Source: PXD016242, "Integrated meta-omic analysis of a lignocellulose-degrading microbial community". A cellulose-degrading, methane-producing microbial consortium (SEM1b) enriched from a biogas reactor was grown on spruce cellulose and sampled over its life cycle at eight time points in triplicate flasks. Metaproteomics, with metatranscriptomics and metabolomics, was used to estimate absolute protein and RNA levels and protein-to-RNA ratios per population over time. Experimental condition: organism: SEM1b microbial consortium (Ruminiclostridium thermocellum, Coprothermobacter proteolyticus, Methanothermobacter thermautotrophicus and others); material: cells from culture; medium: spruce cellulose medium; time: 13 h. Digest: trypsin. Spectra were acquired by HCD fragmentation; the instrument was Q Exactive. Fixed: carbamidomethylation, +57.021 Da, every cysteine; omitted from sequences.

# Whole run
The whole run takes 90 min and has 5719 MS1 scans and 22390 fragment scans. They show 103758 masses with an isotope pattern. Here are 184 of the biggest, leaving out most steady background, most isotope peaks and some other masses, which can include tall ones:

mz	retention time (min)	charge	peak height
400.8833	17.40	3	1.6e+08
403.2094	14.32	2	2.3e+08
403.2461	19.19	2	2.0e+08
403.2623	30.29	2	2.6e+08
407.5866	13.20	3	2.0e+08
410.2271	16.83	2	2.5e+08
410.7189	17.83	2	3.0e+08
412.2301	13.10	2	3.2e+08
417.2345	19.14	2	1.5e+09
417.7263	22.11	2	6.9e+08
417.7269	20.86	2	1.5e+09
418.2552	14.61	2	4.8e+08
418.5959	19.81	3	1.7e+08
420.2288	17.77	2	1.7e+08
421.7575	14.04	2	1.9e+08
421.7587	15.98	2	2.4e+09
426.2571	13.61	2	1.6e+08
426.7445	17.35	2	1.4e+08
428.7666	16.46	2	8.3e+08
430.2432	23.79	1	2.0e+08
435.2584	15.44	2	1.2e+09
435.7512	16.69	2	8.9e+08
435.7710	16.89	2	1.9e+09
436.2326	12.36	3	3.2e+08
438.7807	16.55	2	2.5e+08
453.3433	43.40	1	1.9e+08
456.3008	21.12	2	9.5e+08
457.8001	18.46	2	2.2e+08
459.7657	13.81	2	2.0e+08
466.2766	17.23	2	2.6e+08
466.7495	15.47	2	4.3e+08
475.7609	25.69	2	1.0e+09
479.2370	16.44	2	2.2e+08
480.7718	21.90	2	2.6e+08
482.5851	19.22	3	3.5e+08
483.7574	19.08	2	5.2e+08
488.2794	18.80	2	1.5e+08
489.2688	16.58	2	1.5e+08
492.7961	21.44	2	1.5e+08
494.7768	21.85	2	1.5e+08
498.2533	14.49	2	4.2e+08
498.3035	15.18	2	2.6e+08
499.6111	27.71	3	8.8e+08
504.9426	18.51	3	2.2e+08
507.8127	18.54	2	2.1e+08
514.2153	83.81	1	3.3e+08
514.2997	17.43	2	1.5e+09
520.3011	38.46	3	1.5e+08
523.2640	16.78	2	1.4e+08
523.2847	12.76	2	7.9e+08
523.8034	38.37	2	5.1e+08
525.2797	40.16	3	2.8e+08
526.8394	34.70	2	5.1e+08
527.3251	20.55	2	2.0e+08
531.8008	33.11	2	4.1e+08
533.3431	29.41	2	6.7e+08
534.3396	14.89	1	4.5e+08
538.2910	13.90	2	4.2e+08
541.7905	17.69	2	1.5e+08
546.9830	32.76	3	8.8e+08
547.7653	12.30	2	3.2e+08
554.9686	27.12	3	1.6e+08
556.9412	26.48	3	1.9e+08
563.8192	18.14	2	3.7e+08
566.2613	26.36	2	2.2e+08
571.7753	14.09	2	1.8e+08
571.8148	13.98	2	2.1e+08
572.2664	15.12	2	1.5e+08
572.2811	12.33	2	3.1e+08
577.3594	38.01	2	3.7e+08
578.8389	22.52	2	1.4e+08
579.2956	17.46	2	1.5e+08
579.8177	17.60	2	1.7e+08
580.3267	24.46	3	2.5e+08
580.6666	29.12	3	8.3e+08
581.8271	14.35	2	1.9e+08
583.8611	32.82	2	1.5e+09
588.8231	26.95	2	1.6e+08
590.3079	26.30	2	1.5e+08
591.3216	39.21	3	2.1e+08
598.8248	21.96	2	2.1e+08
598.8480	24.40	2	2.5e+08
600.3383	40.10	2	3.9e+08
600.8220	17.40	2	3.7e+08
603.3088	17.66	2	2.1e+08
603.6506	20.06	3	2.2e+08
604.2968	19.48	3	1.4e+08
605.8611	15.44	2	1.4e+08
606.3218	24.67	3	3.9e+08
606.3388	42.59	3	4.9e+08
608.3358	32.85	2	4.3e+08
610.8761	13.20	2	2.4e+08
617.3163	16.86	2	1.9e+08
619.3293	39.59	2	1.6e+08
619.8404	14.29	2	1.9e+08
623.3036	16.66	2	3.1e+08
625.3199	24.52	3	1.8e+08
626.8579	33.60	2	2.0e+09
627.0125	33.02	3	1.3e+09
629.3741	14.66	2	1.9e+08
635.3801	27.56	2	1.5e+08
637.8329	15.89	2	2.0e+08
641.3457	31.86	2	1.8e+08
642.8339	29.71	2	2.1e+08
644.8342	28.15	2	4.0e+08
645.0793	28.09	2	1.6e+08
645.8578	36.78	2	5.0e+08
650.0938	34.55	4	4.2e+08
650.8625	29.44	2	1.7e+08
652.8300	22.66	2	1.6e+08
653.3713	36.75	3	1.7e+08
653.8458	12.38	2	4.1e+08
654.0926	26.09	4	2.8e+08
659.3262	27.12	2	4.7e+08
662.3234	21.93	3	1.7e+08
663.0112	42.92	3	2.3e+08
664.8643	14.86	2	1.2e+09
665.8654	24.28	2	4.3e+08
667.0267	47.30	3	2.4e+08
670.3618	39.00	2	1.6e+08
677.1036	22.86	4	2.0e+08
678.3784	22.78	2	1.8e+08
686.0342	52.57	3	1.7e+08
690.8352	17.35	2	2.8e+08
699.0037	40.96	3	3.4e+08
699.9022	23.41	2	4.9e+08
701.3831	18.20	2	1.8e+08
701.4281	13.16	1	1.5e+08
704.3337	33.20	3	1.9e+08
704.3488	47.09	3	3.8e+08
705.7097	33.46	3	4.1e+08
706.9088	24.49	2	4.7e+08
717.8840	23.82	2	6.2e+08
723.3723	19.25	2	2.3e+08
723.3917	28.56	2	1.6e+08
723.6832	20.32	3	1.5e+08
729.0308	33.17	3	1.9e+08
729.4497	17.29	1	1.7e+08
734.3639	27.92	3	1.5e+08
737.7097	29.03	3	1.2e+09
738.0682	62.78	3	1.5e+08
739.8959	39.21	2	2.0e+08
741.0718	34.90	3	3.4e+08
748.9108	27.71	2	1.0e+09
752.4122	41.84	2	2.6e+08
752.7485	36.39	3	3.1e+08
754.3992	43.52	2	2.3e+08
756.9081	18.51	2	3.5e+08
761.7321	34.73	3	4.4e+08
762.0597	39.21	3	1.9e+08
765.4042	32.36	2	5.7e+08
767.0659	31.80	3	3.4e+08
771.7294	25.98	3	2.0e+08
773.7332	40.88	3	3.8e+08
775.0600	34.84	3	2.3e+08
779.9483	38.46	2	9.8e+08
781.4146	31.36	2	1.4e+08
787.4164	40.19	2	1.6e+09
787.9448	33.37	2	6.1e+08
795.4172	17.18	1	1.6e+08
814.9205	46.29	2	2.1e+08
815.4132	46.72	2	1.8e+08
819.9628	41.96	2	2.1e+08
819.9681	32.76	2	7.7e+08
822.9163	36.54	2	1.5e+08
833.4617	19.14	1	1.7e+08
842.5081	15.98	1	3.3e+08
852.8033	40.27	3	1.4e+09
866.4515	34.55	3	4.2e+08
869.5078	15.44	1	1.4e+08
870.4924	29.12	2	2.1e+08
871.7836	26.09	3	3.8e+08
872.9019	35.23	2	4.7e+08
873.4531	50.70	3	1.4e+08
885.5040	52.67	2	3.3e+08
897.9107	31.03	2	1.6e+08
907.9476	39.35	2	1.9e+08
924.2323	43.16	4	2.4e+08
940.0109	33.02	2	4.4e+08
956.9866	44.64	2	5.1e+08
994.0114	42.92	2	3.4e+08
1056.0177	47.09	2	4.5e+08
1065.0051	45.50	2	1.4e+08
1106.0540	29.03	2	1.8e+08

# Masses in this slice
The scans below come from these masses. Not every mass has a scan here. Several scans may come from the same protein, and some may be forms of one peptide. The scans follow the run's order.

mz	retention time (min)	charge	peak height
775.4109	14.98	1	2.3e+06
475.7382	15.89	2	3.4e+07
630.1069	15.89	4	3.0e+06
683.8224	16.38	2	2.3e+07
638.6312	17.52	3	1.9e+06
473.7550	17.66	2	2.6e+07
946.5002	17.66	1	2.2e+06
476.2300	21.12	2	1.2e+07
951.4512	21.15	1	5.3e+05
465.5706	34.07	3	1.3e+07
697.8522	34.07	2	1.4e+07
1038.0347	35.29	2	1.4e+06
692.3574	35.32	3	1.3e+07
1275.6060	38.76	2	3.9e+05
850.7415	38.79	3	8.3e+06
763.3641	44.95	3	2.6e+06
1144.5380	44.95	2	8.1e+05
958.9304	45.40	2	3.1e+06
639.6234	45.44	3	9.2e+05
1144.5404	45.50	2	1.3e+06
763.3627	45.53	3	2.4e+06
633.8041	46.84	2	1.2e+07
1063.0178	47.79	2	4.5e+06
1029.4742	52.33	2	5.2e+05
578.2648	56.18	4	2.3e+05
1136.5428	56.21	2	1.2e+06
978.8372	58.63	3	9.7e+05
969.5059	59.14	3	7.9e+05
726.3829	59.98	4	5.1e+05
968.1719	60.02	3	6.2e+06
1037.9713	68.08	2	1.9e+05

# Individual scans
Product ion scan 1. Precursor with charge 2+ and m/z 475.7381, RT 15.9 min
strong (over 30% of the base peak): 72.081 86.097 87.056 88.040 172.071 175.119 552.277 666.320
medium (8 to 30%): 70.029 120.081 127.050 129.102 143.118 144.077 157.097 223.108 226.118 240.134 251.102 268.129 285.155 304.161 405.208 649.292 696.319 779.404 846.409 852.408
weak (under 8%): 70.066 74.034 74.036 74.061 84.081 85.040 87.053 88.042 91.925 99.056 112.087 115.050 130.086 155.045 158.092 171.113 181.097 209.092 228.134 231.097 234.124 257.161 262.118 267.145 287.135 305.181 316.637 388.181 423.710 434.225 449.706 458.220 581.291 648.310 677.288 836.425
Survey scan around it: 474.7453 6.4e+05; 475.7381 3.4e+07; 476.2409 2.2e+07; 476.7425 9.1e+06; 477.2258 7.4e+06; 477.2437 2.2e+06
Peak annotations: y1 +R at 175.12, y2 +E at 304.16, y3 +T at 405.21, y4 +F at 552.28, y5 +N at 666.32, y6 +L at 779.40, y7 +G at 836.43, b2 +NG at 172.07, b3 +L at 285.16, y1-NH3 at 158.09, y2-NH3 at 287.14, y3-NH3 at 388.18, y5-H2O at 648.31, y5-NH3 at 649.29, b2-NH3 at 155.05, b3-H2O at 267.15, b3-NH3 at 268.13, a1 at 87.06, a2 at 144.08, a3 at 257.16, int GL-CO at 143.12, int GL at 171.11, int LN at 228.13, int TE at 231.10, int NF-CO at 234.12, int NF at 262.12, T immonium at 74.06, L/I immonium at 86.10, R-NH3 immonium at 112.09, F immonium at 120.08
Shortlist:
1. NGLNFTER, probability 99%
Probably mixed in: VGVDFEGTK, 2+, precursor 476.24. Ions: b2 at 157.10, y3 at 305.18, y4 at 434.23, y5 at 581.29, y6 at 696.32, y8 at 852.41

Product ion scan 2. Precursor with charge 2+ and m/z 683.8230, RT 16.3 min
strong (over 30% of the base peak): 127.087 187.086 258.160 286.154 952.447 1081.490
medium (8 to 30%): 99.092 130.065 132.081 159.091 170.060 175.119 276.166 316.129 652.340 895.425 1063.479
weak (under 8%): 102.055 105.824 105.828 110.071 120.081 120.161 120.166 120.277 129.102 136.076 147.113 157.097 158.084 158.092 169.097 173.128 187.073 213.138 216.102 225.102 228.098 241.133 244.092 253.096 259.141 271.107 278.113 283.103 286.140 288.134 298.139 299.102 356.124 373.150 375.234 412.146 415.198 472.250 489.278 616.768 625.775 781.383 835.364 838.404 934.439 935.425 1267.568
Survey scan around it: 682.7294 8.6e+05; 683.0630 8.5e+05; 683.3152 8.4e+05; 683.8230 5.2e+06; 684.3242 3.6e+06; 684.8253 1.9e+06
Peak annotations: y1 +R at 175.12, y2 +T at 276.17, y3 +V at 375.23, y4 +N at 489.28, y5 +Y at 652.34, y6 +E at 781.38, y7 +G at 838.40, y8 +G at 895.43, y9 +G at 952.45, y10 +E at 1081.49, y11 +W at 1267.57, b2 +VW at 286.15, b3 +E at 415.20, y1-NH3 at 158.09, y2-NH3 at 259.14, y4-NH3 at 472.25, y9-H2O at 934.44, y9-NH3 at 935.43, y10-H2O at 1063.48, y11-NH3^2+ at 625.78, a2 at 258.16, int EG at 187.07, int EGG at 244.09, int YN at 278.11, int WE-CO at 288.13, int WE at 316.13, int WEG at 373.15, E immonium at 102.06, Y immonium at 136.08, W immonium at 159.09
Shortlist:
1. VWEGGGEYNVTR, probability 99%

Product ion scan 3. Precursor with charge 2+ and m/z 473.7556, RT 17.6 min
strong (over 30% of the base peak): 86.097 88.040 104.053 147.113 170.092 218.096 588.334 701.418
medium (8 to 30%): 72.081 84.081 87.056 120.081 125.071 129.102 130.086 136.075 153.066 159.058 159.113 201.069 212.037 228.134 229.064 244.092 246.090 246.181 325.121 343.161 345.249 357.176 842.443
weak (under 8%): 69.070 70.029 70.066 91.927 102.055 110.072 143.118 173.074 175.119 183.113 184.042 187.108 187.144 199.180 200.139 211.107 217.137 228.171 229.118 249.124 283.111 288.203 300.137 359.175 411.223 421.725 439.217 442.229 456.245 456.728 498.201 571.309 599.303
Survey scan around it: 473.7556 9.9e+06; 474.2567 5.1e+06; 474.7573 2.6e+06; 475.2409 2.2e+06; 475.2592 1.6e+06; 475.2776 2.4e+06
Peak annotations: y1 +K at 147.11, y2 +V at 246.18, y3 +V at 345.25, y5 +NE at 588.33, y6 +I at 701.42, b2 +NM at 246.09, b3 +I at 359.18, y1-H2O at 129.10, y1-NH3 at 130.09, y2-H2O at 228.17, y5-NH3 at 571.31, b2-NH3 at 229.06, a1 at 87.06, a2 at 218.10, int IN-CO at 200.14, int EV-H2O at 211.11, int IN at 228.13, int EV at 229.12, int NE at 244.09, int NEV at 343.16, int INE at 357.18, int NEVV at 442.23, int INEV at 456.25, V immonium at 72.08, K-NH3 immonium at 84.08, L/I immonium at 86.10, E immonium at 102.06, M immonium at 104.05
Shortlist:
1. NMINEVVK, probability 99%

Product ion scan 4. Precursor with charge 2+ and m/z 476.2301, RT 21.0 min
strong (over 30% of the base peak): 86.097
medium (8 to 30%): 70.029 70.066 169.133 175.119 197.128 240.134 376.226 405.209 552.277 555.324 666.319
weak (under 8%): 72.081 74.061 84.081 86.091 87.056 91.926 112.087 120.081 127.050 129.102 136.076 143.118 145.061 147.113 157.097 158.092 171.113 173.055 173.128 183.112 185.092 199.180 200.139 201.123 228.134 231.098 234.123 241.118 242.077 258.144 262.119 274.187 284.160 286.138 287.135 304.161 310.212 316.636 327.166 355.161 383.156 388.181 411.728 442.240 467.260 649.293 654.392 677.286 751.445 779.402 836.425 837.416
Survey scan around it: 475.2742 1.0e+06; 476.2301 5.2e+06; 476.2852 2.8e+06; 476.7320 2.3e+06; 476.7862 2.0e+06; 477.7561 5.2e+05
Against scan 1, the neutral mass is about 0.98 Da heavier. Recurring here: scan 1's y1, y2, y3, y4, y5, y6 and y7. Moved by the same mass: that scan's b2 to 173.06, b3 to 286.14.
Peak annotations: y1 +R at 175.12, y2 +E at 304.16, y3 +T at 405.21, y4 +F at 552.28, y5 +N at 666.32, y6 +L at 779.40, y7 +G at 836.43, b2 +N(+0.98)G at 173.06, b3 +L at 286.14, y1-NH3 at 158.09, y2-NH3 at 287.14, y3-NH3 at 388.18, y5-NH3 at 649.29, b4-NH3 at 383.16, a2 at 145.06, a3 at 258.14, int GL-CO at 143.12, int GL at 171.11, int LN-CO at 200.14, int LN at 228.13, int TE at 231.10, int NF-CO at 234.12, int NF at 262.12, T immonium at 74.06, L/I immonium at 86.10, N immonium at 87.06, R-NH3 immonium at 112.09, F immonium at 120.08
Shortlist:
1. N(+0.98)GLNFTER, probability 98%

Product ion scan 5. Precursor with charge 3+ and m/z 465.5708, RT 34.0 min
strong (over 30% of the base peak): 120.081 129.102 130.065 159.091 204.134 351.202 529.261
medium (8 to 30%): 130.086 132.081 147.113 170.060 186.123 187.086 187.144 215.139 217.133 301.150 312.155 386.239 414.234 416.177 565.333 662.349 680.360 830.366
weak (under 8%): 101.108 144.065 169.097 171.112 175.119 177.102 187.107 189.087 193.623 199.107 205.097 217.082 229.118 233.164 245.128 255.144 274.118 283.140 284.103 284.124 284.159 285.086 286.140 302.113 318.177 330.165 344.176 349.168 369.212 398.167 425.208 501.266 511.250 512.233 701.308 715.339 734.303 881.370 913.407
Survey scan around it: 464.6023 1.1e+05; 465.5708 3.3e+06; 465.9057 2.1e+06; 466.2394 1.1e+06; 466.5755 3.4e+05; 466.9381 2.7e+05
Peak annotations: y1 +K at 147.11, y2 +G at 204.13, y3 +F at 351.20, y5 +TI at 565.33, y6 +D at 680.36, b2 +KG at 186.12, b3 +D at 301.15, b4 +I at 414.23, b5 +D at 529.26, b6 +W at 715.34, b7 +D at 830.37, y1-H2O at 129.10, y1-NH3 at 130.09, y2-NH3 at 187.11, y6-H2O at 662.35, y7-NH3^2+ at 425.21, b2-NH3 at 169.10, b3-H2O at 283.14, b3-NH3 at 284.12, b4-NH3^2+ at 199.11, b5-H2O at 511.25, b5-NH3 at 512.23, b6-H2O^2+ at 349.17, b8-H2O at 913.41, a1 at 101.11, a4 at 386.24, a5 at 501.27, int FG-CO at 177.10, int TI-CO at 187.14, int DT-CO at 189.09, int FG at 205.10, int TI at 215.14, int DT at 217.08, int DI at 229.12, int DW-CO at 274.12, int GDI at 286.14, int DW at 302.11, int DTI-H2O at 312.16, int DTI at 330.17, F immonium at 120.08, W immonium at 159.09
Shortlist:
1. KGDIDWDTIFGK, probability 99%

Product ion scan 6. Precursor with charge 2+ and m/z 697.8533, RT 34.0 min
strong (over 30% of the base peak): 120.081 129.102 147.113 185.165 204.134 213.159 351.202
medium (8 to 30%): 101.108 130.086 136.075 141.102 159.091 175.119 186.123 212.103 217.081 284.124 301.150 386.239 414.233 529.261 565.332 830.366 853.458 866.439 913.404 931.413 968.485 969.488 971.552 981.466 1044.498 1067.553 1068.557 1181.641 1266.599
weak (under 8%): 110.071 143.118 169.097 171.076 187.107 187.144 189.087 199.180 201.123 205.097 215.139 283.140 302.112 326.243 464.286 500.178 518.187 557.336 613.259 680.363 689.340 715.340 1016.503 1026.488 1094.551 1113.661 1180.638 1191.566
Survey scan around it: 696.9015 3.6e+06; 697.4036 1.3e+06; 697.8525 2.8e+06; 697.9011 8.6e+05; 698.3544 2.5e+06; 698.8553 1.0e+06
The same neutral mass as scan 5, at another charge and at about the same time. Shared peaks include that scan's b5, b6, b7, y1, y2, y3, y5 and y6.
Peak annotations: y1 +K at 147.11, y2 +G at 204.13, y3 +F at 351.20, y4 +I at 464.29, y5 +T at 565.33, y6 +D at 680.36, y7 +W at 866.44, y8 +D at 981.47, y9 +I at 1094.55, y11 +GD at 1266.60, b2 +KG at 186.12, b3 +D at 301.15, b4 +I at 414.23, b5 +D at 529.26, b6 +W at 715.34, b7 +D at 830.37, b8 +T at 931.41, b9 +I at 1044.50, b10 +F at 1191.57, y1-H2O at 129.10, y1-NH3 at 130.09, y2-NH3 at 187.11, b2-NH3 at 169.10, b3-H2O at 283.14, b3-NH3 at 284.12, b8-H2O at 913.40, b9-H2O at 1026.49, a1 at 101.11, a4 at 386.24, a9 at 1016.50, parent-NH3^2+ at 689.34, int TI-CO at 187.14, int DT-CO at 189.09, int FG at 205.10, int TI at 215.14, int DT at 217.08, int DW at 302.11, int DWDT at 518.19, F immonium at 120.08, W immonium at 159.09
Shortlist:
1. KGDIDWDTIFGK, probability 99%

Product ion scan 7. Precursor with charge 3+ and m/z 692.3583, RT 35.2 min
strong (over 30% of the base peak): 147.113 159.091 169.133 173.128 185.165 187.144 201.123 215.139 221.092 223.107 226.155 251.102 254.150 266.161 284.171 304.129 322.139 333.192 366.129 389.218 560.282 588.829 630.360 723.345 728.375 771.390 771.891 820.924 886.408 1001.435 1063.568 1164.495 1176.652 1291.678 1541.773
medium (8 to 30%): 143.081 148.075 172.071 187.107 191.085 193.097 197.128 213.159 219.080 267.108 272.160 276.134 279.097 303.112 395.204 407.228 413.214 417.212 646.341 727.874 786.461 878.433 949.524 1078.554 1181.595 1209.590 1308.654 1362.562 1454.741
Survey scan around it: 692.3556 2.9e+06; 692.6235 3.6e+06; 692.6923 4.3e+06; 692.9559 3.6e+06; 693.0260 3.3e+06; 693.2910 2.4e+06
Peak annotations: y1 +K at 147.11, y2 +W at 333.19, y5 +PSL at 630.36, y6 +R at 786.46, y7 +Y at 949.52, y8 +N at 1063.57, y9 +L at 1176.65, y9^2+ at 588.83, y10 +D at 1291.68, y10^2+ at 646.34, y11 +Y at 1454.74, y11^2+ at 727.87, y12 +S at 1541.77, y12^2+ at 771.39, y13^2+ +V at 820.92, b2 +YG at 221.09, b3 +T at 322.14, b3-H2O at 304.13, b4-H2O at 417.21, a2 at 193.10, int SL-CO at 173.13, int IV-CO at 185.17, int VS at 187.11, int TI-CO at 187.14, int TI-H2O at 197.13, int SL at 201.12, int IV at 213.16, int TI at 215.14, int SY-CO at 223.11, int SY at 251.10, int GTI-H2O at 254.15, int GTI at 272.16, int YD at 279.10, int SYD at 366.13, W immonium at 159.09, y11^2+ isotope at 728.38, y12^2+ isotope at 771.89
Shortlist:
1. YGTIVSYDLNYRPSLWK, probability 99%

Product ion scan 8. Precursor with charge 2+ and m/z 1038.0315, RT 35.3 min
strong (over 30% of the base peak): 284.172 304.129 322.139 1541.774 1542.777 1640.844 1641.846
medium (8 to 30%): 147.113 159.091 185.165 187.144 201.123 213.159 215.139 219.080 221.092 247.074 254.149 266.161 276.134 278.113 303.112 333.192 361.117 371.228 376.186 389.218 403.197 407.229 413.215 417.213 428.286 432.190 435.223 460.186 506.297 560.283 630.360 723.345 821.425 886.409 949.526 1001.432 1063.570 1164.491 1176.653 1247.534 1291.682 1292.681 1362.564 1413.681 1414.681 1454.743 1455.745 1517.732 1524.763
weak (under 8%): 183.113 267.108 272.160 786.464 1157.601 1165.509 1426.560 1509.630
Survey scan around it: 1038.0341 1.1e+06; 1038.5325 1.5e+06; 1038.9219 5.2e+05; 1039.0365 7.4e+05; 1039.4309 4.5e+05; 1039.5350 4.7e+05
The same neutral mass as scan 7, at another charge and at about the same time. Recurring here: scan 7's y5, y6, y7, y8, y9, y10, y11 and y12.
Peak annotations: y1 +K at 147.11, y2 +W at 333.19, y5 +PSL at 630.36, y6 +R at 786.46, y7 +Y at 949.53, y8 +N at 1063.57, y9 +L at 1176.65, y10 +D at 1291.68, y11 +Y at 1454.74, y12 +S at 1541.77, y13 +V at 1640.84, b2 +YG at 221.09, b3 +T at 322.14, b4 +I at 435.22, b3-H2O at 304.13, b4-H2O at 417.21, a4 at 407.23, int SL-H2O at 183.11, int IV-CO at 185.17, int TI-CO at 187.14, int SL at 201.12, int IV at 213.16, int TI at 215.14, int GTI-H2O at 254.15, int GTI at 272.16, int NY at 278.11, int GTIV at 371.23, W immonium at 159.09, y10 isotope at 1292.68, y11 isotope at 1455.75, y12 isotope at 1542.78, y13 isotope at 1641.85
Shortlist:
1. YGTIVSYDLNYRPSLWK, probability 99%

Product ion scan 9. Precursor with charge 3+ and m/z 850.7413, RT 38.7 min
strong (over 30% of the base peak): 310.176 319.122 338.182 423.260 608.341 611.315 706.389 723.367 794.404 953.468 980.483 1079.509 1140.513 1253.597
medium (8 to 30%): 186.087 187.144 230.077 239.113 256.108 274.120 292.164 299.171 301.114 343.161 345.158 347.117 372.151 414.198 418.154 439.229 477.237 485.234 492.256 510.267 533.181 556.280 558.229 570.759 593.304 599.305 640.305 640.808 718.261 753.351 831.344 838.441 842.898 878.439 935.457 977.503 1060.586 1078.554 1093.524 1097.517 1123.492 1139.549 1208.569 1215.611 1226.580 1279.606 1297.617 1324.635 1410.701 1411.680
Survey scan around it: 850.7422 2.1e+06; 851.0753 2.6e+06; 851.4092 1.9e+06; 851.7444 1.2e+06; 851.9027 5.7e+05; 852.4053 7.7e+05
Peak annotations: y5 at 608.34, y6 +D at 723.37, y7 +A at 794.40, y8 +W at 980.48, y9 +C at 1140.51, y9^2+ at 570.76, y10 +I at 1253.60, y11 +A at 1324.64, b3 +TVH at 338.18, b4 +T at 439.23, b5 +A at 510.27, b6 +T at 611.32, b8 +IN at 838.44, b9 +D at 953.47, b9^2+ at 477.24, b10 +W at 1139.55, b11 +S at 1226.58, b12 +A at 1297.62, b13 +I at 1410.70, y9-NH3 at 1123.49, b5-H2O at 492.26, b6-H2O at 593.30, b7-H2O at 706.39, b9-H2O at 935.46, b11-H2O at 1208.57, b12-H2O at 1279.61, b12-H2O^2+ at 640.31, int ND at 230.08, int HT at 239.11, int WS-H2O at 256.11, int WS at 274.12, int CW-CO at 319.12, int IND at 343.16, int WSA at 345.16, int CW at 347.12, int CWA at 418.15, int CWAD at 533.18, b12-H2O^2+ isotope at 640.81
Shortlist:
1. TVHTATINDWSAICWADGKIYQ, probability 99%

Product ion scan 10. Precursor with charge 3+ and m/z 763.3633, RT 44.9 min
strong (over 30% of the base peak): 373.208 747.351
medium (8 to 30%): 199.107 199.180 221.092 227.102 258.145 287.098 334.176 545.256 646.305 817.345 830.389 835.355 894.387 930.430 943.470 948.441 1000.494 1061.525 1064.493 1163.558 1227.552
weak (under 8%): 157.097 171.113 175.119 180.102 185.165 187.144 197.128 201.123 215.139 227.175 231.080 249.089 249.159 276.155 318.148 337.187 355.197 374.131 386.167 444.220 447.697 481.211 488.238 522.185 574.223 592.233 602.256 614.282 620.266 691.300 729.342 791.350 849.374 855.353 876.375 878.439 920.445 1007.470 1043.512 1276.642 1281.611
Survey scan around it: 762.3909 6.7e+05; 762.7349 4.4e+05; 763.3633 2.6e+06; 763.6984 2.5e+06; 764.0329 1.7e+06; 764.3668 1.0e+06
Peak annotations: y2 +EK at 276.16, y3 +P at 373.21, y4 +D at 488.24, y5 +G at 545.26, y6 +T at 646.31, y7 +T at 747.35, y8 +M(+15.99) at 894.39, y8^2+ at 447.70, y9 +L at 1007.47, y10 +G at 1064.49, y11 +Y at 1227.55, y11^2+ at 614.28, b2 +VG at 157.10, b5 +GGD at 386.17, b7 +SF at 620.27, b8 +A at 691.30, b10 +SG at 835.36, b11 +L at 948.44, b12 +I at 1061.53, b14 +YG at 1281.61, y2-H2O at 258.15, y3-H2O at 355.20, y7-H2O at 729.34, y8-CH4SO at 830.39, y8-H2O at 876.38, y9-CH4SO at 943.47, y10-CH4SO at 1000.49, y11-CH4SO at 1163.56, y12-CH4SO at 1276.64, b7-H2O at 602.26, b10-H2O at 817.35, b11-H2O at 930.43, b12-H2O at 1043.51, a11 at 920.45, int GL at 171.11, int PE-CO at 199.11, int LI-CO at 199.18, int YG at 221.09, int PE at 227.10, int LI at 227.18, int M(+15.99)T-H2O at 231.08, int M(+15.99)T at 249.09, int GGGD at 287.10, int GLM(+15.99) at 318.15, int IYG at 334.18, int YGLM(+15.99) at 481.21
Shortlist:
1. VGGGDSFASGLIYGLM(+15.99)TTGDPEK, probability 99%

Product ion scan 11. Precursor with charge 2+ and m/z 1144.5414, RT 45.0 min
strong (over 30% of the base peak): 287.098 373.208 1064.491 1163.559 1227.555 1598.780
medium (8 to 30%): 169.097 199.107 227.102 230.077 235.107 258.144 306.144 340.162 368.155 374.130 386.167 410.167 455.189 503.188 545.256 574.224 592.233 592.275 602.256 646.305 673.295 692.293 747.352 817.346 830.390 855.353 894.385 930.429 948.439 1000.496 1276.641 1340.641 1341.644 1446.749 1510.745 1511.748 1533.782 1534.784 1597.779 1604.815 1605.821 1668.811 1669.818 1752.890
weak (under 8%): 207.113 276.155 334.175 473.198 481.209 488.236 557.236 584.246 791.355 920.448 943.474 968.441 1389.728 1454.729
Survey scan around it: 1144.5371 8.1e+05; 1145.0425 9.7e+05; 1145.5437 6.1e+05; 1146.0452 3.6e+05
The same neutral mass as scan 10, at another charge and at about the same time. Recurring here: that scan's y3, y4, y5, y6, y7, y8, y10 and y11.
Peak annotations: y2 +EK at 276.16, y3 +P at 373.21, y4 +D at 488.24, y5 +G at 545.26, y6 +T at 646.31, y7 +T at 747.35, y8 +M(+15.99) at 894.39, y10 +GL at 1064.49, y11 +Y at 1227.56, y12 +I at 1340.64, y14 +GL at 1510.75, y15 +S at 1597.78, y16 +A at 1668.81, b5 at 386.17, b6 +S at 473.20, b11 at 948.44, y2-H2O at 258.14, y8-CH4SO at 830.39, y9-CH4SO at 943.47, y10-CH4SO at 1000.50, y11-CH4SO at 1163.56, y12-CH4SO at 1276.64, y13-CH4SO at 1389.73, y14-CH4SO at 1446.75, y15-CH4SO at 1533.78, y16-CH4SO at 1604.82, b5-H2O at 368.16, b6-H2O at 455.19, b7-H2O at 602.26, b8-H2O at 673.30, b10-H2O at 817.35, b11-H2O at 930.43, a11 at 920.45, int PE-CO at 199.11, int SF-CO at 207.11, int PE at 227.10, int GGD at 230.08, int SF at 235.11, int GGGD at 287.10, int SFA at 306.14, int IYG at 334.18, int YGLM(+15.99) at 481.21, y12 isotope at 1341.64, y14 isotope at 1511.75, y15-CH4SO isotope at 1534.78, y15 isotope at 1598.78, y16-CH4SO isotope at 1605.82, y16 isotope at 1669.82
Shortlist:
1. VGGGDSFASGLIYGLM(+15.99)TTGDPEK, probability 99%

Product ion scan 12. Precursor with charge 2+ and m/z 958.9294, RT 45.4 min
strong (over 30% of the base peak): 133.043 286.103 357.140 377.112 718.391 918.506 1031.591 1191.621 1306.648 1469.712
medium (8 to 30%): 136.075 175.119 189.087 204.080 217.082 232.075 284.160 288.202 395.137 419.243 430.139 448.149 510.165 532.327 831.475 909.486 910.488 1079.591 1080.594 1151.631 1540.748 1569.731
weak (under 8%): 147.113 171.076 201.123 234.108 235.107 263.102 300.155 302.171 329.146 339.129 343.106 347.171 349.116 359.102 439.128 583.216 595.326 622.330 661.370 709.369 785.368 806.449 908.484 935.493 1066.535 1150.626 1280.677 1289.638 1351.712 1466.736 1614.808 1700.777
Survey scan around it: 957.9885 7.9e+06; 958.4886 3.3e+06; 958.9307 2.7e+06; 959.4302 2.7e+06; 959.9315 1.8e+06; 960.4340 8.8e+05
Peak annotations: y1 +R at 175.12, y2 +L at 288.20, y3 +M at 419.24, y4 +I at 532.33, y5 +E at 661.37, y6 +G at 718.39, y7 +L at 831.48, y8 +S at 918.51, y9 +I at 1031.59, y10 +C at 1191.62, y11 +D at 1306.65, y12 +Y at 1469.71, y13 +A at 1540.75, y14 +C at 1700.78, b2 +SE at 217.08, b3 +C at 377.11, b4 +A at 448.15, b3-H2O at 359.10, b4-H2O at 430.14, a2 at 189.09, a3 at 349.12, int IS at 201.12, int CA-CO at 204.08, int CA at 232.08, int AY at 235.11, int LGE at 300.16, int CAY at 395.14, int YDC at 439.13, int CAYD at 510.17, C(cam) immonium at 133.04, Y immonium at 136.08
Shortlist:
1. SECAYDCISLGEIMLR, probability 99%

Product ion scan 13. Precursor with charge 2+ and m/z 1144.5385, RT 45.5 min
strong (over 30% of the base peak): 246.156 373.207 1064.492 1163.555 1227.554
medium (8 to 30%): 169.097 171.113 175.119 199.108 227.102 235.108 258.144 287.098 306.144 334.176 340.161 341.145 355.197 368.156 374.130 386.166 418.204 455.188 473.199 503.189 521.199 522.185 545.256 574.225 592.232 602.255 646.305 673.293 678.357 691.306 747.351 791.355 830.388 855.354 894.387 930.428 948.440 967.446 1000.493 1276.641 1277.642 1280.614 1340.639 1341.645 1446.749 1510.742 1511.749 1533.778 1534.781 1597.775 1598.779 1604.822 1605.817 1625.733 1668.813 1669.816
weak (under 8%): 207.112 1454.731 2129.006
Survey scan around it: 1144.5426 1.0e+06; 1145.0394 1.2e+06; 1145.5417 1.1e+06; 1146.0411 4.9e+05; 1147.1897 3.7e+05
The same neutral mass as scan 10, in a different charge state. Shared peaks include scan 10's b11, y3, y5, y6, y7, y8, y10 and y11.
Peak annotations: y3 +PEK at 373.21, y5 +GD at 545.26, y6 +T at 646.31, y7 +T at 747.35, y8 +M(+15.99) at 894.39, y10 +GL at 1064.49, y11 +Y at 1227.55, y12 +I at 1340.64, y14 +GL at 1510.74, y15 +S at 1597.78, y16 +A at 1668.81, b5 at 386.17, b6 +S at 473.20, b8 +FA at 691.31, b11 +SGL at 948.44, y2-H2O at 258.14, y3-H2O at 355.20, y8-CH4SO at 830.39, y10-CH4SO at 1000.49, y11-CH4SO at 1163.56, y12-CH4SO at 1276.64, y14-CH4SO at 1446.75, y15-CH4SO at 1533.78, y16-CH4SO at 1604.82, b5-H2O at 368.16, b6-H2O at 455.19, b7-H2O at 602.26, b8-H2O at 673.29, b11-H2O at 930.43, int GL at 171.11, int PE-CO at 199.11, int SF-CO at 207.11, int PE at 227.10, int SF at 235.11, int GGGD at 287.10, int SFA at 306.14, int IYG at 334.18, y12-CH4SO isotope at 1277.64, y12 isotope at 1341.65, y14 isotope at 1511.75, y15-CH4SO isotope at 1534.78, y15 isotope at 1598.78, y16-CH4SO isotope at 1605.82, y16 isotope at 1669.82
Shortlist:
1. VGGGDSFASGLIYGLM(+15.99)TTGDPEK, probability 99%

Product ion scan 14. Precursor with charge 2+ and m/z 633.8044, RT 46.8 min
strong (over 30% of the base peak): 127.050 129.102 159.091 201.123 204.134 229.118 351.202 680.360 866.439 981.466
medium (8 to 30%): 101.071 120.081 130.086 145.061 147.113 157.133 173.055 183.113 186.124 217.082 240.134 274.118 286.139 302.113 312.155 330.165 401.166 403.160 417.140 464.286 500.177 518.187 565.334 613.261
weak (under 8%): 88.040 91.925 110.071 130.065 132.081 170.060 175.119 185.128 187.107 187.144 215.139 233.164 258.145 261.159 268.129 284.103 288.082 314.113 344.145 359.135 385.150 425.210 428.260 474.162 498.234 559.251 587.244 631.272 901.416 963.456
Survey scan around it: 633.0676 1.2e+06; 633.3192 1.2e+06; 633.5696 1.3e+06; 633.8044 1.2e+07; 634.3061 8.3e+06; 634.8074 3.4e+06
Compared with scan 5, this peptide measures about 128.10 Da lighter. Recurring here: that scan's y1, y2, y3, y5 and y6. Shifted by that mass: that scan's b3 to 173.06 (b2 here), b4 to 286.14 (b3 here), b5 to 401.17 (b4 here), b6 to 587.24 (b5 here).
Peak annotations: y1 +K at 147.11, y2 +G at 204.13, y3 +F at 351.20, y4 +I at 464.29, y5 +T at 565.33, y6 +D at 680.36, y7 +W at 866.44, y8 +D at 981.47, b2 +GD at 173.06, b3 +I at 286.14, b4 +D at 401.17, b5 +W at 587.24, y1-H2O at 129.10, y1-NH3 at 130.09, y2-H2O at 186.12, y2-NH3 at 187.11, y7-NH3^2+ at 425.21, y8-H2O at 963.46, b3-H2O at 268.13, a2 at 145.06, a3 at 258.15, a5 at 559.25, int TI-CO at 187.14, int DI-CO at 201.12, int TI at 215.14, int DT at 217.08, int DI at 229.12, int IF-CO at 233.16, int IF at 261.16, int DW-CO at 274.12, int DW at 302.11, int DTI-H2O at 312.16, int DTI at 330.17, int DID at 344.15, int WDT-H2O at 385.15, int WDT at 403.16, int DWD at 417.14, int DWDT at 518.19, D immonium at 88.04, F immonium at 120.08, W immonium at 159.09
Shortlist:
1. GDIDWDTIFGK, probability 99%

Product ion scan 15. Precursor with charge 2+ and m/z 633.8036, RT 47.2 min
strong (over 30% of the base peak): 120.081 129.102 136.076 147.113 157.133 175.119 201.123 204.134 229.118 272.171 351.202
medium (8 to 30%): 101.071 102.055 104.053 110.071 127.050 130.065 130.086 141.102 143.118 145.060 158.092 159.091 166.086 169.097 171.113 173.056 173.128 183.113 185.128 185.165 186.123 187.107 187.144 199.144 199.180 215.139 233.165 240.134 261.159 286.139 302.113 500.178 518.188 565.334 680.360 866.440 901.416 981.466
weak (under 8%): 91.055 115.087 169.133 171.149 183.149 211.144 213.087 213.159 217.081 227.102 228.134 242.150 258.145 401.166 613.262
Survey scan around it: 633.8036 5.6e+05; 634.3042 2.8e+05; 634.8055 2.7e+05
Same precursor as scan 14 and at about the same time. The peaks in common include that scan's b4, y1, y2, y3, y5, y6, y7 and y8.
Peak annotations: y1 +K at 147.11, y2 +G at 204.13, y3 +F at 351.20, y5 +TI at 565.33, y6 +D at 680.36, y7 +W at 866.44, y8 +D at 981.47, b2 +GD at 173.06, b3 +I at 286.14, b4 +D at 401.17, y1-H2O at 129.10, y1-NH3 at 130.09, y2-H2O at 186.12, y2-NH3 at 187.11, a2 at 145.06, a3 at 258.15, int DWDT at 518.19, F immonium at 120.08, W immonium at 159.09
Shortlist:
1. GDIDWDTIFGK, probability 99%

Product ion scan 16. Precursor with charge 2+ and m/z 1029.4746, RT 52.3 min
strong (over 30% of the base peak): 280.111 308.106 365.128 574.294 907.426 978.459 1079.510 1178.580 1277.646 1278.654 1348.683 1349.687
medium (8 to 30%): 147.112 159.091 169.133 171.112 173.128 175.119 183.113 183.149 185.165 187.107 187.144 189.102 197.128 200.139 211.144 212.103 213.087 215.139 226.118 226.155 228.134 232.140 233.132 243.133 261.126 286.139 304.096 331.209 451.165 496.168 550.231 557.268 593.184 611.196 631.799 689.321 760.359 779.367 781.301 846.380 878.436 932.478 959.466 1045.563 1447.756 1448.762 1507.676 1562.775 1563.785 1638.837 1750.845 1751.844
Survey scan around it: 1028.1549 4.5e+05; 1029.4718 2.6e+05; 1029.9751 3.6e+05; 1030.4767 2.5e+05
Peak annotations: y1 +R at 175.12, y2 +G at 232.14, y3 +V at 331.21, y5 +NE at 574.29, y6 +D at 689.32, y7 +A at 760.36, y8 +F at 907.43, y9 +A at 978.46, y10 +T at 1079.51, y11 +V at 1178.58, y12 +V at 1277.65, y13 +A at 1348.68, y14 +V at 1447.76, y15 +D at 1562.78, y17 +GM at 1750.85, b2 +CF at 308.11, b3 +G at 365.13, b4 +M at 496.17, b5 +D at 611.20, b7 +VA at 781.30, y5-NH3 at 557.27, b5-H2O at 593.18, a2 at 280.11, int VA at 171.11, int DVA at 286.14, int GMD at 304.10, int FGMD at 451.17, y12 isotope at 1278.65, y13 isotope at 1349.69, y14 isotope at 1448.76, y15 isotope at 1563.79, y17 isotope at 1751.84
Shortlist:
1. CFGMDVAVVTAFADNEVGR, probability 99%

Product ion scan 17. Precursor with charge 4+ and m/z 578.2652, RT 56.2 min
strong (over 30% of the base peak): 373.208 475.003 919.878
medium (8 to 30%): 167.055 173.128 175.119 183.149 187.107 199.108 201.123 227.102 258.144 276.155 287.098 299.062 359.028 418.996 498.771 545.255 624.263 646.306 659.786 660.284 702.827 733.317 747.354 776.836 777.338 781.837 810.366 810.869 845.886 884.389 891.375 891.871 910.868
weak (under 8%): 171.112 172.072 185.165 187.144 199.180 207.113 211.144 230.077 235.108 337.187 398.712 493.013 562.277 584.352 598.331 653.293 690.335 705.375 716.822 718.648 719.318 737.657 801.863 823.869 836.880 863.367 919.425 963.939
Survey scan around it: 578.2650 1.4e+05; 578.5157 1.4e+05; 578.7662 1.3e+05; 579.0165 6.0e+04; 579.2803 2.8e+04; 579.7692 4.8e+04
Peak annotations: no assignments
Shortlist: not identified

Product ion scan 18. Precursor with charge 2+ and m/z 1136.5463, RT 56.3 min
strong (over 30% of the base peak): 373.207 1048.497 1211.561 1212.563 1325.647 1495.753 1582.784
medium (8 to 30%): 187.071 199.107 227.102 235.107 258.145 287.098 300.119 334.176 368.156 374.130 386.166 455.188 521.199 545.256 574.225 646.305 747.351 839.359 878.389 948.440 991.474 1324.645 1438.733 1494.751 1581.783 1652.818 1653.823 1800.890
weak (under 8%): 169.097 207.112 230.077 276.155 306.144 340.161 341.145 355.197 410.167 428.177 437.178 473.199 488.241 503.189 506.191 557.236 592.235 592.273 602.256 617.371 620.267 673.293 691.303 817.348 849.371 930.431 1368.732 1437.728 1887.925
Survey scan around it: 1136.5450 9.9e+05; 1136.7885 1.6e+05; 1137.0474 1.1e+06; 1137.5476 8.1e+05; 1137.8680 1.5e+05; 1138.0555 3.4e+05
Relative to scan 13, this peptide measures about 15.98 Da lighter. Recurring here: scan 13's b5, b6, b8, b11, y3, y5, y6 and y7. Moved by the same mass: that scan's y8 to 878.39, y10 to 1048.50, y11 to 1211.56, y12 to 1324.65, y14 to 1494.75.
Peak annotations: y2 +EK at 276.16, y3 +P at 373.21, y5 +GD at 545.26, y6 +T at 646.31, y7 +T at 747.35, y8 +M at 878.39, y9 +L at 991.47, y10 +G at 1048.50, y11 +Y at 1211.56, y12 +I at 1324.65, y13 +L at 1437.73, y14 +G at 1494.75, y15 +S at 1581.78, y16 +A at 1652.82, b5 at 386.17, b6 +S at 473.20, b7 +F at 620.27, b8 +A at 691.30, b11 +SGL at 948.44, y2-H2O at 258.15, y3-H2O at 355.20, b5-H2O at 368.16, b6-H2O at 455.19, b7-H2O at 602.26, b8-H2O at 673.29, b10-H2O at 817.35, b11-H2O at 930.43, a7 at 592.27, int PE-CO at 199.11, int SF-CO at 207.11, int PE at 227.10, int GGD at 230.08, int SF at 235.11, int GGGD at 287.10, int SFA at 306.14, int IYG at 334.18, y11 isotope at 1212.56, y12 isotope at 1325.65, y13 isotope at 1438.73, y14 isotope at 1495.75, y15 isotope at 1582.78, y16 isotope at 1653.82
Shortlist:
1. VGGGDSFASGLIYGLMTTGDPEK, probability 99%

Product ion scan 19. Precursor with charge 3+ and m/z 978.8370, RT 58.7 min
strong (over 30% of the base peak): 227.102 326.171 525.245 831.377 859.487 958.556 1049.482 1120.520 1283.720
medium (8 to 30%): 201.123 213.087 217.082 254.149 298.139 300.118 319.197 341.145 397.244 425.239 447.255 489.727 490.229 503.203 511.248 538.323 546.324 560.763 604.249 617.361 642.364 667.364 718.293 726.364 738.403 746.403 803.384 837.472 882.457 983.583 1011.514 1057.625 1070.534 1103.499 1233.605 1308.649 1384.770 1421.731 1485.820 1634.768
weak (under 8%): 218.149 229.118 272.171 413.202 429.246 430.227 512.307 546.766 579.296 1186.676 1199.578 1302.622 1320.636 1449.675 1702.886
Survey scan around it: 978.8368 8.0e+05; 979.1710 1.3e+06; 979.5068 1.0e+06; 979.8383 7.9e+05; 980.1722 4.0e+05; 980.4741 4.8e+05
Peak annotations: y2 +AK at 218.15, y3 +T at 319.20, y4 +Q at 447.26, y5 +V at 546.32, y6 +A at 617.36, y7 +E at 746.40, y8 +I at 859.49, y9 +V at 958.56, y10 +V at 1057.63, y11 +E at 1186.68, y12 +P at 1283.72, y12^2+ at 642.36, y13 +T at 1384.77, y14 +T at 1485.82, b3 +W(+31.99)FH at 503.20, b4 +T at 604.25, b6 +GG at 718.29, b7 +I at 831.38, b8^2+ +F at 489.73, b9 +A at 1049.48, b9^2+ at 525.25, b10 +A at 1120.52, b10^2+ at 560.76, b11 +L at 1233.61, b12 +S at 1320.64, b13 +E at 1449.68, b24^2+ at 1308.65, y2-NH3 at 201.12, y4-H2O at 429.25, y4-NH3 at 430.23, b12-H2O at 1302.62, a7 at 803.38, int SE at 217.08, int PE at 227.10, int EV at 229.12, int PEV at 326.17, int PEVV at 425.24, int PEVVI at 538.32, int PEVVIE at 667.36, b8^2+ isotope at 490.23
Shortlist:
1. W(+31.99)FHTGGIFAALSETTPEVVIEAVQTAK, probability 85%
2. anything else, probability 15%

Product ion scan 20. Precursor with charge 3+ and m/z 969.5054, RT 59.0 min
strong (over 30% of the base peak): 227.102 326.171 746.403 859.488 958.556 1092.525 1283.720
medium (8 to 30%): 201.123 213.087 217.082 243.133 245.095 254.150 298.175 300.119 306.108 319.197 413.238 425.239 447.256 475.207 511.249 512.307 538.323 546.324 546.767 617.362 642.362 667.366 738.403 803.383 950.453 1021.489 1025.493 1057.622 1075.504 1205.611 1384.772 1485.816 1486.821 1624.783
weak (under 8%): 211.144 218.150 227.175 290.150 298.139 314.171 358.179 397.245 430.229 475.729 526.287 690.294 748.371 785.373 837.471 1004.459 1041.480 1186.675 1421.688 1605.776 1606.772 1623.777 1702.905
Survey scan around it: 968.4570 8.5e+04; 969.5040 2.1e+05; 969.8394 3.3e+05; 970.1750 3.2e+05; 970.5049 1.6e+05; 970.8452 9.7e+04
Relative to scan 19, this peptide measures about 27.99 Da lighter. Recurring here: scan 19's y8, y9, y10, y11, y12, y12^2+, y13 and y14. Moved by the same mass, divided by the ion's charge: that scan's b3 to 475.21, b6 to 690.29, b7 to 803.38, b8^2+ to 475.73, b9 to 1021.49.
Peak annotations: y2 +AK at 218.15, y3 +T at 319.20, y4 +Q at 447.26, y5 +V at 546.32, y6 +A at 617.36, y7 +E at 746.40, y8 +I at 859.49, y9 +V at 958.56, y10 +V at 1057.62, y11 +E at 1186.68, y12 +P at 1283.72, y12^2+ at 642.36, y13 +T at 1384.77, y14 +T at 1485.82, b3 +W(+3.99)FH at 475.21, b6 +TGG at 690.29, b7 +I at 803.38, b8 +F at 950.45, b8^2+ at 475.73, b9 +A at 1021.49, b9^2+ at 511.25, b10 +A at 1092.53, b10^2+ at 546.77, b11 +L at 1205.61, b13 +SE at 1421.69, b15 +TT at 1623.78, y2-NH3 at 201.12, y4-NH3 at 430.23, b7-H2O at 785.37, b15-H2O at 1605.78, int SE at 217.08, int PE at 227.10, int IE at 243.13, int FAA at 290.15, int IEA at 314.17, int PEV at 326.17, int VIEA at 413.24, int PEVV at 425.24, int PEVVI at 538.32, int PEVVIE at 667.37, y14 isotope at 1486.82, b15-H2O isotope at 1606.77, b15 isotope at 1624.78
Shortlist:
1. W(+3.99)FHTGGIFAALSETTPEVVIEAVQTAK, probability 85%
2. anything else, probability 15%

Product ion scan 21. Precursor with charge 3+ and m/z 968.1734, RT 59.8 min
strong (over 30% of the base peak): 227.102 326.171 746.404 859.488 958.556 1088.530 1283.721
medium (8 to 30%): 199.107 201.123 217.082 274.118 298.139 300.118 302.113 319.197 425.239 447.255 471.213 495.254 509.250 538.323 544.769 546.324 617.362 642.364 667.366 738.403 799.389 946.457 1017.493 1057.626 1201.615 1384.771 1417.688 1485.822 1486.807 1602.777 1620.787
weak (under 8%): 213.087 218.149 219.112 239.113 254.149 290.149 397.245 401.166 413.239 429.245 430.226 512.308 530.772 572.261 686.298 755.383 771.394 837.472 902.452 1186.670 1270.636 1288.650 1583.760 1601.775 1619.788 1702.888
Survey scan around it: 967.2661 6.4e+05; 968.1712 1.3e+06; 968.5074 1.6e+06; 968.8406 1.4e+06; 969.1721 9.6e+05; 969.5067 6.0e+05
Compared with scan 20, this peptide measures about 4.00 Da lighter. Shared peaks include that scan's y8, y9, y10, y11, y12, y12^2+, y13 and y14. Shifted by that mass: that scan's b3 to 471.21, b6 to 686.30, b7 to 799.39, b8 to 946.46, b9 to 1017.49.
Peak annotations: y2 +AK at 218.15, y3 +T at 319.20, y4 +Q at 447.26, y5 +V at 546.32, y6 +A at 617.36, y7 +E at 746.40, y8 +I at 859.49, y9 +V at 958.56, y10 +V at 1057.63, y11 +E at 1186.67, y12 +P at 1283.72, y12^2+ at 642.36, y13 +T at 1384.77, y14 +T at 1485.82, b3 +WFH at 471.21, b4 +T at 572.26, b6 +GG at 686.30, b7 +I at 799.39, b8 +F at 946.46, b9 +A at 1017.49, b9^2+ at 509.25, b10 +A at 1088.53, b10^2+ at 544.77, b11 +L at 1201.62, b12 +S at 1288.65, b13 +E at 1417.69, b15 +TT at 1619.79, y2-NH3 at 201.12, y4-H2O at 429.25, y4-NH3 at 430.23, b3-H2O^2+ at 227.10, b12-H2O at 1270.64, b15-H2O at 1601.78, a7 at 771.39, int TP at 199.11, int SE at 217.08, int FA at 219.11, int HT at 239.11, int FAA at 290.15, int PEV at 326.17, int VIEA at 413.24, int PEVV at 425.24, int PEVVI at 538.32, int PEVVIE at 667.37, b15-H2O isotope at 1602.78, b15 isotope at 1620.79
Shortlist:
1. WFHTGGIFAALSETTPEVVIEAVQTAK, probability 99%

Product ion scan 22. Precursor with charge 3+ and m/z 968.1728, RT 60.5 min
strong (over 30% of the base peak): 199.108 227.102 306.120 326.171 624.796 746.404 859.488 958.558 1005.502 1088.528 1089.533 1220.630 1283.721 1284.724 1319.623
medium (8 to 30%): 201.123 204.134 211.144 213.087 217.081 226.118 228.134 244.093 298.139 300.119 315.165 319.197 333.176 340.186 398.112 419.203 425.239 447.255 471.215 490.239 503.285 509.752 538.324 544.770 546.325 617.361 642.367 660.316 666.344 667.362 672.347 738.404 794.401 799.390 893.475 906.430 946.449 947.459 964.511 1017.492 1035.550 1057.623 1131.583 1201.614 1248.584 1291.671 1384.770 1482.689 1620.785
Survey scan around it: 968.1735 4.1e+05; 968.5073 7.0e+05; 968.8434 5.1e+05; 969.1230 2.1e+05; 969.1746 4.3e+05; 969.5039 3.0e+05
The same precursor as scan 21. The peaks in common include scan 21's y6, y7, y8, y9, y10, y12, y12^2+ and y13.
Peak annotations: y3 +TAK at 319.20, y4 +Q at 447.26, y5 +V at 546.33, y6 +A at 617.36, y7 +E at 746.40, y8 +I at 859.49, y9 +V at 958.56, y10 +V at 1057.62, y12 +PE at 1283.72, y12^2+ at 642.37, y13 +T at 1384.77, b3 +WFH at 471.22, b7 at 799.39, b8 +F at 946.45, b9 +A at 1017.49, b10 +A at 1088.53, b10^2+ at 544.77, b11 +L at 1201.61, y2-NH3 at 201.12, b3-H2O^2+ at 227.10, int GGI at 228.13, int PEV at 326.17, int PEVV at 425.24, int PEVVI at 538.32, int PEVVIE at 667.36, b10 isotope at 1089.53, y12 isotope at 1284.72
Shortlist:
1. WFHTGGIFAALSETTPEVVIEAVQTAK, probability 99%

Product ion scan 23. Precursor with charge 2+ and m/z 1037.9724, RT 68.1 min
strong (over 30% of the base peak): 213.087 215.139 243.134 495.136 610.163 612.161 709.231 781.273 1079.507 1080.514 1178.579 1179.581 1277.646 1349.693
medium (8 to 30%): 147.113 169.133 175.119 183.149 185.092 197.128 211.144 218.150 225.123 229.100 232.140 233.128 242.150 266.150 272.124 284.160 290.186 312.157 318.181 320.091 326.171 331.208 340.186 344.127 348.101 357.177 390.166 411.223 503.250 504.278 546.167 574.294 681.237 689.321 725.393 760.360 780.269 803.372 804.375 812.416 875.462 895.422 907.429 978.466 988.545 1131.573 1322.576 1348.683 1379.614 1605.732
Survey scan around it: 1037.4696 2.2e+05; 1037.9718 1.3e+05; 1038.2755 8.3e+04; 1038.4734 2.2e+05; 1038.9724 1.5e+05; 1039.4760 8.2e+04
Peak annotations: y1 +R at 175.12, y2 +G at 232.14, y3 +V at 331.21, y5 +NE at 574.29, y6 +D at 689.32, y7 +A at 760.36, y8 +F at 907.43, y9 +A at 978.47, y10 +T at 1079.51, y11 +V at 1178.58, y12 +V at 1277.65, y13 +A at 1348.68, y10 isotope at 1080.51, y11 isotope at 1179.58, y13 isotope at 1349.69
Shortlist:
1. CFGM(+15.99)DVAVVTAFADNEVGR as its M+1 isotope, probability 99%

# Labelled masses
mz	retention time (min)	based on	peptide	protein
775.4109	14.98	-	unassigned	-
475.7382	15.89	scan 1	NGLNFTER	PfkB domain protein (L7VMX6)
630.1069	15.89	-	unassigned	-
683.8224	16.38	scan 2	VWEGGGEYNVTR	PfkB domain protein (L7VMX6)
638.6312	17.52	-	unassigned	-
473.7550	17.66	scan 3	NMINEVVK	PfkB domain protein (L7VMX6)
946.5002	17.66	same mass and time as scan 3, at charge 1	NMINEVVK	PfkB domain protein (L7VMX6)
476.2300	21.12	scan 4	N(+0.98)GLNFTER	PfkB domain protein (L7VMX6)
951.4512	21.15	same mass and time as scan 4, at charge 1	N(+0.98)GLNFTER	PfkB domain protein (L7VMX6)
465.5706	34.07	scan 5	KGDIDWDTIFGK	PfkB domain protein (L7VMX6)
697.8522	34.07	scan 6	KGDIDWDTIFGK	PfkB domain protein (L7VMX6)
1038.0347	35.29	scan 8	YGTIVSYDLNYRPSLWK	PfkB domain protein (L7VMX6)
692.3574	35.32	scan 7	YGTIVSYDLNYRPSLWK	PfkB domain protein (L7VMX6)
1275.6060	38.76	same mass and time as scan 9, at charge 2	TVHTATINDWSAICWADGKIYQ	PfkB domain protein (L7VMX6)
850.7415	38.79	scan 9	TVHTATINDWSAICWADGKIYQ	PfkB domain protein (L7VMX6)
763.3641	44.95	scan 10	VGGGDSFASGLIYGLM(+15.99)TTGDPEK	PfkB domain protein (L7VMX6)
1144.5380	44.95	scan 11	VGGGDSFASGLIYGLM(+15.99)TTGDPEK	PfkB domain protein (L7VMX6)
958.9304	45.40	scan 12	SECAYDCISLGEIMLR	PfkB domain protein (L7VMX6)
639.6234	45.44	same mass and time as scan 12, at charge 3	SECAYDCISLGEIMLR	PfkB domain protein (L7VMX6)
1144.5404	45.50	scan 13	VGGGDSFASGLIYGLM(+15.99)TTGDPEK	PfkB domain protein (L7VMX6)
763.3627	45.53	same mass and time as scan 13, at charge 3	VGGGDSFASGLIYGLM(+15.99)TTGDPEK	PfkB domain protein (L7VMX6)
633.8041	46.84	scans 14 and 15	GDIDWDTIFGK	PfkB domain protein (L7VMX6)
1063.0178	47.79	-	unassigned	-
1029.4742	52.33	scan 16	CFGMDVAVVTAFADNEVGR	PfkB domain protein (L7VMX6)
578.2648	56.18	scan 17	unassigned	-
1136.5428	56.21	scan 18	VGGGDSFASGLIYGLMTTGDPEK	PfkB domain protein (L7VMX6)
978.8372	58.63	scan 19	W(+31.99)FHTGGIFAALSETTPEVVIEAVQTAK	PfkB domain protein (L7VMX6)
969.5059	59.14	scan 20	W(+3.99)FHTGGIFAALSETTPEVVIEAVQTAK	PfkB domain protein (L7VMX6)
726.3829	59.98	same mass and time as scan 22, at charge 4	WFHTGGIFAALSETTPEVVIEAVQTAK	PfkB domain protein (L7VMX6)
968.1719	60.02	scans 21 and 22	WFHTGGIFAALSETTPEVVIEAVQTAK	PfkB domain protein (L7VMX6)
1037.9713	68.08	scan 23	CFGM(+15.99)DVAVVTAFADNEVGR as its M+1 isotope	PfkB domain protein (L7VMX6)

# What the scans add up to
- Scans 1, 2, 3, 4, 5, 6, 7, 8, 9, 10, 11, 12, 13, 14, 15, 16, 18, 19, 20, 21, 22 and 23: 11 peptides of PfkB domain protein (Cst_c08190, L7VMX6, Thermoclostridium stercorarium). These scans cover residues 10-25, 41-52, 57-75, 105-112, 135-146, 151-177, 179-195, 249-256, 270-291 and 304-326 of its 366 residues.